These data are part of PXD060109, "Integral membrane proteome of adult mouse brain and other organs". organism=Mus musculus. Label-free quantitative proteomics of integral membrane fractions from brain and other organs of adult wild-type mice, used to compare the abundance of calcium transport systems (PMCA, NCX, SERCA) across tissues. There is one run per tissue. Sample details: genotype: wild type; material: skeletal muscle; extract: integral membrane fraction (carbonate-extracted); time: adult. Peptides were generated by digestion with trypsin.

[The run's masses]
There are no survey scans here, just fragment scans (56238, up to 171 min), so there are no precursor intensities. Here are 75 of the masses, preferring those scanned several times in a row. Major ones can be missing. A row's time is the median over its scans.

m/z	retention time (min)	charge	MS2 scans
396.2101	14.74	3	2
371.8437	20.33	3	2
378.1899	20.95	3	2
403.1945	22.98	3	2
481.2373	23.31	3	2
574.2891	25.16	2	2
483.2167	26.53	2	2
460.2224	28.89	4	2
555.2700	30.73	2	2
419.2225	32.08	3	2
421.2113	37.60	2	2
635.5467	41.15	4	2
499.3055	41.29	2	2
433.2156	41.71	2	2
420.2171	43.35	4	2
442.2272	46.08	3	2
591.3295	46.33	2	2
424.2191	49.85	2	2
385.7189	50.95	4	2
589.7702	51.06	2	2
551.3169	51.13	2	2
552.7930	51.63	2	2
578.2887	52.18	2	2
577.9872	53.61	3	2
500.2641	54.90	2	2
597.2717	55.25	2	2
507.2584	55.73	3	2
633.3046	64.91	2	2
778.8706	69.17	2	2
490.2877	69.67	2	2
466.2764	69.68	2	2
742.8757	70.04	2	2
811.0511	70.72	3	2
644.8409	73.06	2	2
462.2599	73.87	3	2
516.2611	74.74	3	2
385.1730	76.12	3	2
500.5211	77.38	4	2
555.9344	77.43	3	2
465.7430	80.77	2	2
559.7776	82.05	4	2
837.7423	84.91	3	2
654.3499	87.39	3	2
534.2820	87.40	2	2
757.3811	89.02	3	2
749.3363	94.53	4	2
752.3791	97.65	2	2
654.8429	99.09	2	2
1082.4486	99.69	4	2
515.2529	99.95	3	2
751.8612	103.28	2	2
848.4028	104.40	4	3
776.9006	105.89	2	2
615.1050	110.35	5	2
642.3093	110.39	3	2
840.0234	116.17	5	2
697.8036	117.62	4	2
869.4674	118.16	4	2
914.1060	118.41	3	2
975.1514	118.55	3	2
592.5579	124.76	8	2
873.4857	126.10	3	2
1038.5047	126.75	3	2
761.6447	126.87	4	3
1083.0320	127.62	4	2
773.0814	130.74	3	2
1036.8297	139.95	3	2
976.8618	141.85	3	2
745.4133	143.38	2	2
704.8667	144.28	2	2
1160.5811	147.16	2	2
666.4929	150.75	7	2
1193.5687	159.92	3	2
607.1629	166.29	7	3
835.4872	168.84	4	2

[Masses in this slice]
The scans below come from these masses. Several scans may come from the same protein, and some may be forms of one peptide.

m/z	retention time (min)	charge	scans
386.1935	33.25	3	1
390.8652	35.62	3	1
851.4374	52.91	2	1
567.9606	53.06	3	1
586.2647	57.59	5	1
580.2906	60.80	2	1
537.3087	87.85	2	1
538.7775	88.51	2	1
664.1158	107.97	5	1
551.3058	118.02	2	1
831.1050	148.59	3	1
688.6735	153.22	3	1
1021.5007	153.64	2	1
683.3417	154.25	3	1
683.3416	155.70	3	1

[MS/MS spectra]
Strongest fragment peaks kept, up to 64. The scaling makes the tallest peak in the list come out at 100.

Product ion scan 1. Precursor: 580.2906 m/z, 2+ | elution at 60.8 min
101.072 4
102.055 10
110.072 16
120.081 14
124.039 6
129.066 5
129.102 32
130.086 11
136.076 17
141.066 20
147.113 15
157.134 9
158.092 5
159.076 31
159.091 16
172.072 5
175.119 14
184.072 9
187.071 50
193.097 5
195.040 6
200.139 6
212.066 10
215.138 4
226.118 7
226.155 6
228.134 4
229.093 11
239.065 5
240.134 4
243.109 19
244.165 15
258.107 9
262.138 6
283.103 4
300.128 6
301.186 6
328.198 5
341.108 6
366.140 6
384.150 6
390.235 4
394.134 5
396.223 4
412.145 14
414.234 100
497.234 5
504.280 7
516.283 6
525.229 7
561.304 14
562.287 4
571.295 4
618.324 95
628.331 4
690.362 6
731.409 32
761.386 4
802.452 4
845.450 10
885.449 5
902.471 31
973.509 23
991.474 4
Suggested sequence: no peptide assigned

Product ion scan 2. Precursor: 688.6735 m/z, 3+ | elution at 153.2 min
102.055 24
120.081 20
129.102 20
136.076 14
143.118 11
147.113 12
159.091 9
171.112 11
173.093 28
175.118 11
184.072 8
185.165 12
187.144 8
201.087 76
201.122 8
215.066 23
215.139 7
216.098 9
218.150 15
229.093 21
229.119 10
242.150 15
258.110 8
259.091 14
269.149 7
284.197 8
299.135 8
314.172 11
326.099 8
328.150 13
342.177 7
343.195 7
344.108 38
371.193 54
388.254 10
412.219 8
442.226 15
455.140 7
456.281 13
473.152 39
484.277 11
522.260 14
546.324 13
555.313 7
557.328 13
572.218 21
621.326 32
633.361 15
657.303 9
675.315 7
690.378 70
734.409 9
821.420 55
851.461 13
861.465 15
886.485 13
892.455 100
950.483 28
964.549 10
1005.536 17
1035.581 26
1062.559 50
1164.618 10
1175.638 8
Suggested sequence: [Formyl]-DAEEVISQTIDTIVDM[Oxidation]IK, probable
Source protein: Collagen alpha-1(VI) chain (Col6a1, Q04857)
Interpreted peaks: b4 = 473.152, b3 = 344.108, y5 = 621.326, y8 = 950.483, E immonium = 102.055, b2 = 215.066, b5 = 572.218, y1-H2O = 129.102, y4 = 522.260, y8-CH4SO = 886.485, y5-CH4SO = 557.328, y1 = 147.113, y10 = 1164.618, y6 = 734.409, b3-H2O = 326.099, b4-H2O = 455.140, int QTI = 343.195

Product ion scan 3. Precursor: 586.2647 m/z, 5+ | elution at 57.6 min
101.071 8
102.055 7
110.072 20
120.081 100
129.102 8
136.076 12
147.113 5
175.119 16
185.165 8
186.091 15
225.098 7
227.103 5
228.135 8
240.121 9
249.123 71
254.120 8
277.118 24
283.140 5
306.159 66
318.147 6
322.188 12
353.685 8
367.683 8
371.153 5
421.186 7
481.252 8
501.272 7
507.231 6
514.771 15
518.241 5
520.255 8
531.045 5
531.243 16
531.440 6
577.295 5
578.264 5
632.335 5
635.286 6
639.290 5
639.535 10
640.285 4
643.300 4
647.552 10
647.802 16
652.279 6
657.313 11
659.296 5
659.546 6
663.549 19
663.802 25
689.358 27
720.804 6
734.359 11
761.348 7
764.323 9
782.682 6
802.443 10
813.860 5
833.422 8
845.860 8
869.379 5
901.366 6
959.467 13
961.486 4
Suggested sequence: FEPGQSHAGVVQYSHNQM[Oxidation]QEHVDMR, probable
Source protein: Collagen alpha-1(VI) chain (Col6a1, Q04857)
Interpreted peaks: F immonium = 120.081, a2 = 249.123, y2 = 306.159, b2 = 277.118, H immonium = 110.072, y1 = 175.119, Y immonium = 136.076, y5 = 657.313, y12++ = 764.323, Q immonium = 101.071, y13++ = 845.860, y4 = 520.255, int VQ = 228.135, E immonium = 102.055, y3 = 421.186, int SH = 225.098, y19+++ = 761.348, y11++ = 720.804, y14-NH3++ = 901.366, y10++ = 652.279, int PGQSH = 507.231, int PGQ = 283.140, int EP = 227.103, y23^5 = 531.045, int PGQSHA = 578.264, y13-CH4SO++ = 813.860, y5-NH3 = 640.285

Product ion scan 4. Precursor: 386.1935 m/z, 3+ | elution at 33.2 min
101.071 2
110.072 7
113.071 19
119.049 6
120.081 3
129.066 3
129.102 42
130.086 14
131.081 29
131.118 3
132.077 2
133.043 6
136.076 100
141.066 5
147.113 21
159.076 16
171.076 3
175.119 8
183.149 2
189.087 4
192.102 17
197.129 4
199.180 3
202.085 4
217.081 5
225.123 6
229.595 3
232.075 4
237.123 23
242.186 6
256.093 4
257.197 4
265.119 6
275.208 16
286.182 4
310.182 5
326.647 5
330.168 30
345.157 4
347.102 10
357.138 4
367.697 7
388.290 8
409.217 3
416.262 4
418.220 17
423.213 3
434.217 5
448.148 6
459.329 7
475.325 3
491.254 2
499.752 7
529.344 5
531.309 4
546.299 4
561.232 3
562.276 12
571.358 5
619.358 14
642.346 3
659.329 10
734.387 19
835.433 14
Suggested sequence: GTYTDC[Carbamidomethyl]AIKK, secure
Source protein: Collagen alpha-1(VI) chain (Col6a1, Q04857)
Interpreted peaks: Y immonium = 136.076, y1-H2O = 129.102, a2 = 131.081, int TY-CO = 237.123, y1 = 147.113, y6 = 734.387, y7++ = 418.220, b2 = 159.076, y2 = 275.208, y7 = 835.433, y5 = 619.358, y1-NH3 = 130.086, int DC[Carbamidomethyl]A = 347.102, y3 = 388.290, y4 = 459.329, y8++ = 499.752, y6++ = 367.697, C(cam) immonium = 133.043, int TDC[Carbamidomethyl]A = 448.148, int TY = 265.119, int IK = 242.186, int TD = 217.081, y5++ = 310.182, b2-H2O = 141.066, int TD-CO = 189.087, y2-H2O = 257.197, int C[Carbamidomethyl]AI = 345.157, int C[Carbamidomethyl]A = 232.075, y7-H2O++ = 409.217

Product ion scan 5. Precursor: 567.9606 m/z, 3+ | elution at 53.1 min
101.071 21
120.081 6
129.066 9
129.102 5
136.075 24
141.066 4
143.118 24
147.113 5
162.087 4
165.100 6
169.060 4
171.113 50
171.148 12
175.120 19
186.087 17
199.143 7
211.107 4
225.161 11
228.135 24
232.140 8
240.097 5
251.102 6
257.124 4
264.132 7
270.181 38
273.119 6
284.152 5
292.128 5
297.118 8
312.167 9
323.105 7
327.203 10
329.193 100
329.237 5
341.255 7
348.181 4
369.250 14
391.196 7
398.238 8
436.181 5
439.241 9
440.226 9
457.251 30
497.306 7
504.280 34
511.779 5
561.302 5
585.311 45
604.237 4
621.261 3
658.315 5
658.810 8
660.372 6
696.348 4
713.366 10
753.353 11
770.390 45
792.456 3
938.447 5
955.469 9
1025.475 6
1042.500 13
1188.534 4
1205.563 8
Suggested sequence: VAVVQYSGQGQQQPGR, secure
Source protein: Collagen alpha-1(VI) chain (Col6a1, Q04857)
Interpreted peaks: y3 = 329.193, b2 = 171.113, y5 = 585.311, y7 = 770.390, b3 = 270.181, y4 = 457.251, a2 = 143.118, Y immonium = 136.075, int VQ = 228.135, Q immonium = 101.071, y1 = 175.120, int GQ = 186.087, b4 = 369.250, y10 = 1042.500, int VV-CO = 171.148, y6 = 713.366, int VVQ = 327.203, y9 = 955.469, y3-NH3 = 312.167, y4-H2O = 439.241, y4-NH3 = 440.226, int AVVQ = 398.238, y11 = 1205.563, y2 = 232.140, b5 = 497.306, a4 = 341.255, int QY-CO = 264.132, int VV = 199.143, int VQY = 391.196, int SGQ = 273.119, b6 = 660.372, int YS = 251.102, y3++ = 165.100, y10-NH3 = 1025.475, int QYSG = 436.181, int QY = 292.128, y9-NH3 = 938.447, y12-H2O++ = 658.315, y11-NH3 = 1188.534, y6-NH3 = 696.348, int QQ = 257.124

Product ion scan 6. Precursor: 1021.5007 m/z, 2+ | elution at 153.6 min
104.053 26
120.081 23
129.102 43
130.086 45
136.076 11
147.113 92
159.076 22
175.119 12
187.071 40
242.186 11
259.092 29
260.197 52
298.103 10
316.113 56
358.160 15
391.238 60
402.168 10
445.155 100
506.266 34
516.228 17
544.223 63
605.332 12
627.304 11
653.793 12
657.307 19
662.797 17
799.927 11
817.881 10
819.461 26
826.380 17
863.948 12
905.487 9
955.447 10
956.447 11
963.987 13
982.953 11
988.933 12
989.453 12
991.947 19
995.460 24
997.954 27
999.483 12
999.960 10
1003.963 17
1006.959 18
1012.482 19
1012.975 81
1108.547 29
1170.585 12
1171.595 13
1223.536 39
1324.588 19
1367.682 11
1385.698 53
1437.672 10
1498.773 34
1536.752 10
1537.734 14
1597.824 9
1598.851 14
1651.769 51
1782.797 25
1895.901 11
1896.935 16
Suggested sequence: DAEEVISQTIDTIVDMIK and a sodium ion in place of a proton (+21.982 Da), position not fixed by the fragments, probable
Source protein: Collagen alpha-1(VI) chain (Col6a1, Q04857)
Interpreted peaks: b4 = 445.155, y1 = 147.113, precursor-NH3++ = 1012.975, b5 = 544.223, y3 = 391.238, b3 = 316.113, y12 = 1385.698, y2 = 260.197, b15 = 1651.769, y1-NH3 = 130.086, y1-H2O = 129.102, b2 = 187.071, b11 = 1223.536, y4 = 506.266, y13 = 1498.773, int EE = 259.092, y7 = 819.461, M immonium = 104.053, b16 = 1782.797, a2 = 159.076, b12 = 1324.588, b6 = 657.307, a5 = 516.228, int EEV = 358.160, y17++ = 963.987, y5 = 605.332, y15++ = 863.948, y2-H2O = 242.186, b9-H2O isotope = 956.447, b17 = 1895.901, y12-H2O = 1367.682, b14 = 1536.752, b13 = 1437.672, b9-H2O = 955.447, b3-H2O = 298.103

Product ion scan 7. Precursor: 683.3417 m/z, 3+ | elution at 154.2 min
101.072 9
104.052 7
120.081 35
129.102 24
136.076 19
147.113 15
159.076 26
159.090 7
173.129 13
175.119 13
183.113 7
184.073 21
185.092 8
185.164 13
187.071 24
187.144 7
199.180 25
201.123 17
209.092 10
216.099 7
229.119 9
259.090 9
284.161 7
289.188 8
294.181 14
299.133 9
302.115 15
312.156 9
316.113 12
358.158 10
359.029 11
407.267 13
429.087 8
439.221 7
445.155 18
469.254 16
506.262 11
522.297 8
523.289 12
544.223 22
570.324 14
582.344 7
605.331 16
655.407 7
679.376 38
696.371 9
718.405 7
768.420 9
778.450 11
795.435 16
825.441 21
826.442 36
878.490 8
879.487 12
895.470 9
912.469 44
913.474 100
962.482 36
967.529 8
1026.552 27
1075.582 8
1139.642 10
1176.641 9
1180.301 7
Compared with scan 2, this peptide measures about 16.00 Da lighter. The peaks in common include that scan's y1. Shifted by that mass: scan 2's y4 to 506.262, y5 to 605.331.
Suggested sequence: DAEEVISQTIDT[Formyl]IVDMIK, probable
Source protein: Collagen alpha-1(VI) chain (Col6a1, Q04857)
Interpreted peaks: y8 = 962.482, a2 = 159.076, y1-H2O = 129.102, b2 = 187.071, b5 = 544.223, b4 = 445.155, y5 = 605.331, y1 = 147.113, b3 = 316.113, y4 = 506.262, int EEV = 358.158, Q immonium = 101.072, M immonium = 104.052

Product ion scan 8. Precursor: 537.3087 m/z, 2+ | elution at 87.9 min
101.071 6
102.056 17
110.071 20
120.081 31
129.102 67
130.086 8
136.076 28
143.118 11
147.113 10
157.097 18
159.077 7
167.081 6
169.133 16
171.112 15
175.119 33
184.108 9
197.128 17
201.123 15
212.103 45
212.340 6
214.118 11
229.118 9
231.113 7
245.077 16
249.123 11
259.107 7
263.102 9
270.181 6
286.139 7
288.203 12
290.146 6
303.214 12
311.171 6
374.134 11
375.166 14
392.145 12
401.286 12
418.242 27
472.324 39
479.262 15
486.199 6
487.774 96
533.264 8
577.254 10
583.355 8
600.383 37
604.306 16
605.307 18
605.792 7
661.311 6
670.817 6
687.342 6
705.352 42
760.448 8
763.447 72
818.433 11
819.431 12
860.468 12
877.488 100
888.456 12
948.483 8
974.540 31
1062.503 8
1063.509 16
Suggested sequence: VPNYQALLR, secure
Source protein: Collagen alpha-1(VI) chain (Col6a1, Q04857)
Interpreted peaks: y7 = 877.488, y8++ = 487.774, y6 = 763.447, int PN = 212.103, y4 = 472.324, y5 = 600.383, y1 = 175.119, y8 = 974.540, Y immonium = 136.076, b2 = 197.128, a2 = 169.133, y8-NH3++ = 479.262, int PNY = 375.166, y3 = 401.286, y7-NH3 = 860.468, y2 = 288.203, int PN-CO = 184.108, y5-NH3 = 583.355, int PNYQAL = 687.342, b3 = 311.171, Q immonium = 101.071

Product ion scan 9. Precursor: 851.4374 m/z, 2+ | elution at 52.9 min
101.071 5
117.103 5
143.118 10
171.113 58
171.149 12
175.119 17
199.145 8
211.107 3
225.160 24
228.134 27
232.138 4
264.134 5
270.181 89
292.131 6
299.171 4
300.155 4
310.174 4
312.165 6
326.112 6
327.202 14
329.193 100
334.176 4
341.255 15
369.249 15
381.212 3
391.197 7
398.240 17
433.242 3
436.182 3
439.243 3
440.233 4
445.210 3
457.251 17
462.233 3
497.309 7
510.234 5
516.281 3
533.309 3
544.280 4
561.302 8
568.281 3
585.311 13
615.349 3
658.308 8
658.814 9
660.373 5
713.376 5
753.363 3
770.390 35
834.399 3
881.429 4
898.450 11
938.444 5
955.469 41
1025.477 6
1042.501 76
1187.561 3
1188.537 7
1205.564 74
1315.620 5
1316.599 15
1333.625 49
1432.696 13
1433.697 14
The same neutral mass as scan 5, in a different charge state and at about the same time. The peaks in common include scan 5's y2, y3, y4, y5, y7, y9, y10 and y11.
Suggested sequence: VAVVQYSGQGQQQPGR, secure
Source protein: Collagen alpha-1(VI) chain (Col6a1, Q04857)
Interpreted peaks: y3 = 329.193, b3 = 270.181, y10 = 1042.501, y11 = 1205.564, b2 = 171.113, y12 = 1333.625, y9 = 955.469, y7 = 770.390, int VQ = 228.134, int AVVQ = 398.240, y4 = 457.251, y1 = 175.119, b4 = 369.249, y12-NH3 = 1316.599, a4 = 341.255, y13 isotope = 1433.697, int VVQ = 327.202, y5 = 585.311, y13 = 1432.696, int VV-CO = 171.149, y8 = 898.450, a2 = 143.118, y12-H2O++ isotope = 658.814, int VV = 199.145, y12-H2O++ = 658.308, int VQY = 391.197, b5 = 497.309, y11-NH3 = 1188.537, y10-NH3 = 1025.477, int QY = 292.131, y3-NH3 = 312.165, y9-NH3 = 938.444, b6 = 660.373, y12-H2O = 1315.620, Q immonium = 101.071, int QY-CO = 264.134, y2 = 232.138, y8-NH3 = 881.429, int QYSG = 436.182, y4-H2O = 439.243, y7-NH3 = 753.363, y11-H2O = 1187.561, y5-NH3 = 568.281

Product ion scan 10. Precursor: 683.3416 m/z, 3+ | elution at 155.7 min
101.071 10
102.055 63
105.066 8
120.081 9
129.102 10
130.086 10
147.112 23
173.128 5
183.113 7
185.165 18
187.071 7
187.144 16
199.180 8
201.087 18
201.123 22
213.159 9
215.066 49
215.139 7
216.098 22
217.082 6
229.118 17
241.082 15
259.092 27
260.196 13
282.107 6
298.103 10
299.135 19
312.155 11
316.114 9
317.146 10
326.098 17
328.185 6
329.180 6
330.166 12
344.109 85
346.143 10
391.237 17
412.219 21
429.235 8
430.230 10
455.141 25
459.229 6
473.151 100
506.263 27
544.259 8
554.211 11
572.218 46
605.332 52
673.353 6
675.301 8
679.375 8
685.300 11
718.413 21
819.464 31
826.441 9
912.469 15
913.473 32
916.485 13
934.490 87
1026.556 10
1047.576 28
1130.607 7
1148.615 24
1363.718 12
Same precursor as scan 7. A modification may sit on another residue here, which would move the fragments between the two sites. Recurring here: scan 7's y1, y4 and y5.
Suggested sequence: [Formyl]-DAEEVISQTIDTIVDMIK, probable
Source protein: Collagen alpha-1(VI) chain (Col6a1, Q04857)
Interpreted peaks: b4 = 473.151, y8 = 934.490, b3 = 344.109, E immonium = 102.055, y5 = 605.332, b2 = 215.066, b5 = 572.218, y7 = 819.464, y9 = 1047.576, int EE = 259.092, y4 = 506.263, b4-H2O = 455.141, y10 = 1148.615, y1 = 147.112, int IS = 201.123, int SQ = 216.098, y6 = 718.413, int SQT-H2O = 299.135, int AE = 201.087, int VI-CO = 185.165, int EV = 229.118, y3 = 391.237, b3-H2O = 326.098, int TI-CO = 187.144, int EE-H2O = 241.082, y8-H2O = 916.485, y2 = 260.196, int TID = 330.166, y12 = 1363.718, b6 = 685.300, b5-H2O = 554.211, int TID-H2O = 312.155, int ISQT = 430.230, int SQT = 317.146, int VDM = 346.143, Q immonium = 101.071, y1-NH3 = 130.086, y1-H2O = 129.102, int VI = 213.159, a3 = 316.114, int EVIS = 429.235, int IS-H2O = 183.113, int TI = 215.139, y10-H2O = 1130.607, a2 = 187.071, int IVDM = 459.229, int IVD = 328.185, y12-H2O++ = 673.353, int ISQ = 329.180, int DT = 217.082, int IS-CO = 173.128

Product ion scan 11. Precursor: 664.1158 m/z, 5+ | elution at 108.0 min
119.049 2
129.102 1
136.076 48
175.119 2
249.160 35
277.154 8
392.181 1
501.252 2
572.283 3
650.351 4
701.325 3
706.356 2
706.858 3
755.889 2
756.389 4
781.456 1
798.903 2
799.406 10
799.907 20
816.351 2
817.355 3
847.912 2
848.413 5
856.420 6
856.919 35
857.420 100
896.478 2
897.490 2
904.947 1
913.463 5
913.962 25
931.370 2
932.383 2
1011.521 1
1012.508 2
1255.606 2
Suggested sequence: unassigned

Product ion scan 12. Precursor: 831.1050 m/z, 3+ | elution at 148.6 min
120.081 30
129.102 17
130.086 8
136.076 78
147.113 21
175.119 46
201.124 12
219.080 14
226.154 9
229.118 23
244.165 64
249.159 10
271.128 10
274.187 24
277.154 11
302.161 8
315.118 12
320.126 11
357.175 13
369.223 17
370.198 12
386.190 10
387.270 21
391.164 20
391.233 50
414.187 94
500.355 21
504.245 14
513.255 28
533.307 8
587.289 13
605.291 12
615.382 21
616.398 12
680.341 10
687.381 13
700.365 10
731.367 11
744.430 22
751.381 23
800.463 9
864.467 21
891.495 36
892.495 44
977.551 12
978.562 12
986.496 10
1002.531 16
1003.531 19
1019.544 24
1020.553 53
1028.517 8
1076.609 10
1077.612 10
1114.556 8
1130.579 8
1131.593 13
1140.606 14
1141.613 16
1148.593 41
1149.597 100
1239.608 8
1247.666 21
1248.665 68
Suggested sequence: ATM[Oxidation]ALTLGGTAYAIYLLAM[Oxidation]AAFPK, secure
Source protein: Cytochrome c oxidase subunit 7A2, mitochondrial (Cox7a2, P48771)
Interpreted peaks: Y immonium = 136.076, y2 = 244.165, y3 = 391.233, F immonium = 120.081, y7 = 751.381, y8 = 864.467, y1 = 147.113, b4 = 391.164, y1-H2O = 129.102, y10 isotope = 1141.613, y10 = 1140.606, b5 = 504.245, b6-H2O = 587.289, y7-CH4SO = 687.381, y9 isotope = 978.562, b6 = 605.291, y9 = 977.551, b3 = 320.126, y6 = 680.341, y10-CH4SO isotope = 1077.612, b11-H2O = 986.496, b7-H2O = 700.365, y10-CH4SO = 1076.609, y8-CH4SO = 800.463, y2-H2O = 226.154, y1-NH3 = 130.086, y5 = 533.307

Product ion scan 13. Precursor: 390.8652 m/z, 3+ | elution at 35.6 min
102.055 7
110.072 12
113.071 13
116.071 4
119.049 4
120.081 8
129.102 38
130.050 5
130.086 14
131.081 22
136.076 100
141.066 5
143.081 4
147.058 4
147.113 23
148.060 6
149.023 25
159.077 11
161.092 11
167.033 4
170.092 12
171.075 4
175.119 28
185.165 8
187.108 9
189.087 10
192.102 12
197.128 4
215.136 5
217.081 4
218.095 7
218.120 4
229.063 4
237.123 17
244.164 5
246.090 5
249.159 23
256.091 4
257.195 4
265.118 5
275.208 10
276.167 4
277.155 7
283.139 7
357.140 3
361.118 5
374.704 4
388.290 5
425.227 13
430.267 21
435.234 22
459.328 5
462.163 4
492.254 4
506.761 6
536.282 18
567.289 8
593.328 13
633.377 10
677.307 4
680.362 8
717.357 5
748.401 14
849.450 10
Relative to scan 4, the neutral mass is about 14.02 Da heavier. The peaks in common include scan 4's b2, y1, y2, y3 and y4. Moved by the same mass, divided by the ion's charge: that scan's y5 to 633.377, y6 to 748.401, y6++ to 374.704, y7 to 849.450, y7++ to 425.227.
Suggested sequence: GTYTDC[Propionamide]AIKK, probable
Source protein: Collagen alpha-1(VI) chain (Col6a1, Q04857)
Interpreted peaks: Y immonium = 136.076, y1-H2O = 129.102, y1 = 147.113, a2 = 131.081, y1-NH3 = 130.086, y6 = 748.401, y7++ = 425.227, b2 = 159.077, y2 = 275.208, y7 = 849.450, y5 = 633.377, y8++ = 506.761, y4 = 459.328, y3 = 388.290, b2-H2O = 141.066, int DC[Propionamide]A = 361.118, y6++ = 374.704, int TDC[Propionamide]A = 462.163, y2-H2O = 257.195

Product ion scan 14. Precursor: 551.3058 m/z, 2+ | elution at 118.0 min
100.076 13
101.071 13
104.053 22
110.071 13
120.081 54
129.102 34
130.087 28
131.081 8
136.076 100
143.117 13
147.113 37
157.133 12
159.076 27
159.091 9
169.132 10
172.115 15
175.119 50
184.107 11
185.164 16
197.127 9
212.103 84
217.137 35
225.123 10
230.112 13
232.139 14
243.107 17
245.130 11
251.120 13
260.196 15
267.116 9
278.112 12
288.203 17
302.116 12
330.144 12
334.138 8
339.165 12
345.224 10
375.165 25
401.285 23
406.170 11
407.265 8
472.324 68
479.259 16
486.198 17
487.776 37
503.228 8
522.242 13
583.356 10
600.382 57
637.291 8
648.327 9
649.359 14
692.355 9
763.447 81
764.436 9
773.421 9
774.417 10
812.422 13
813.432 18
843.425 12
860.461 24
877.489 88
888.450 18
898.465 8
Relative to scan 8, this peptide measures about 27.99 Da heavier. Shared peaks include that scan's y1, y2, y3, y4, y5, y6, y7 and y8++. Shifted by that mass: that scan's b2 to 225.123, b3 to 339.165.
Suggested sequence: [Formyl]-VPNYQALLR, probable
Source protein: Collagen alpha-1(VI) chain (Col6a1, Q04857)
Interpreted peaks: Y immonium = 136.076, y7 = 877.489, int PN = 212.103, y6 = 763.447, y4 = 472.324, y5 = 600.382, y1 = 175.119, y8++ = 487.776, int PNY = 375.165, y7-NH3 = 860.461, y3 = 401.285, y2 = 288.203, y8-NH3++ = 479.259, a1 = 100.076, Q immonium = 101.071, b3 = 339.165, int NY = 278.112, int NYQ = 406.170, int PN-CO = 184.107, b2 = 225.123, y5-NH3 = 583.356, a2 = 197.127

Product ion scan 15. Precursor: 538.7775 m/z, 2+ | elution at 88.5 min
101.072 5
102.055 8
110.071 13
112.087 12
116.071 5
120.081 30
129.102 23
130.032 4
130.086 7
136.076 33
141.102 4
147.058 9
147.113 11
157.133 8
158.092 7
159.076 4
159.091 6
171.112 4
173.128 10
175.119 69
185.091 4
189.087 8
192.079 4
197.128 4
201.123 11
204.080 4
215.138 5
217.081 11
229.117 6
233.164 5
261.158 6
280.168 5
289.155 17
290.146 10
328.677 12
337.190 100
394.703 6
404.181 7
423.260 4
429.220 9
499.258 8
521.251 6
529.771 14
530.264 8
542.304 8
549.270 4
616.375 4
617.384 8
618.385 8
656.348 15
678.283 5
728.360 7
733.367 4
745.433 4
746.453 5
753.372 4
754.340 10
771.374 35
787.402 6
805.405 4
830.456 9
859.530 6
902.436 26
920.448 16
Suggested sequence: [Formyl]-FIDNLRDR, favoured
Source protein: Collagen alpha-1(VI) chain (Col6a1, Q04857), if the peptide is right
Interpreted peaks: y5++ = 337.190, y1 = 175.119, y6-NH3 = 771.374, F immonium = 120.081, b7 = 902.436, b2 = 289.155, y5-NH3 = 656.348, precursor-H2O++ = 529.771, y5-NH3++ = 328.677, R-NH3 immonium = 112.087, int ID-CO = 201.123, y2 = 290.146, y3-NH3 = 429.220, int DNLR = 499.258, precursor-NH3++ = 530.264, y4-NH3 = 542.304, y1-NH3 = 158.092, b3 = 404.181, int ID = 229.117, b6 = 787.402, y6++ = 394.703, a2 = 261.158, y4++ = 280.168

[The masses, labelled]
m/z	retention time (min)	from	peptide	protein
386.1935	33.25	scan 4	GTYTDC[Carbamidomethyl]AIKK	Col6a1
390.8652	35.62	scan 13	GTYTDC[Propionamide]AIKK	Col6a1
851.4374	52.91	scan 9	VAVVQYSGQGQQQPGR	Col6a1
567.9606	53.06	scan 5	VAVVQYSGQGQQQPGR	Col6a1
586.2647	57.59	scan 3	FEPGQSHAGVVQYSHNQM[Oxidation]QEHVDMR	Col6a1
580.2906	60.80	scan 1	not assigned	-
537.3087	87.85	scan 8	VPNYQALLR	Col6a1
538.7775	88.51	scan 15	[Formyl]-FIDNLRDR (uncertain)	Col6a1, if the peptide is right
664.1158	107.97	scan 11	not assigned	-
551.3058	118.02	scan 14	[Formyl]-VPNYQALLR	Col6a1
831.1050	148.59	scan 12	ATM[Oxidation]ALTLGGTAYAIYLLAM[Oxidation]AAFPK	Cox7a2
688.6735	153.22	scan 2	[Formyl]-DAEEVISQTIDTIVDM[Oxidation]IK	Col6a1
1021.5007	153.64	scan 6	DAEEVISQTIDTIVDMIK and a sodium ion in place of a proton (+21.982 Da), position not fixed by the fragments	Col6a1
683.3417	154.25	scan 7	DAEEVISQTIDT[Formyl]IVDMIK	Col6a1
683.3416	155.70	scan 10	[Formyl]-DAEEVISQTIDTIVDMIK	Col6a1

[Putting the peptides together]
- Scans 2, 3, 4, 5, 6, 7, 8, 9, 10, 13 and 14: 5 peptides of Collagen alpha-1(VI) chain (Col6a1, Q04857). These scans cover residues 125-134, 222-239, 652-676, 870-885 and 1003-1011 of its 1025 residues. Scan 15 may belong here too.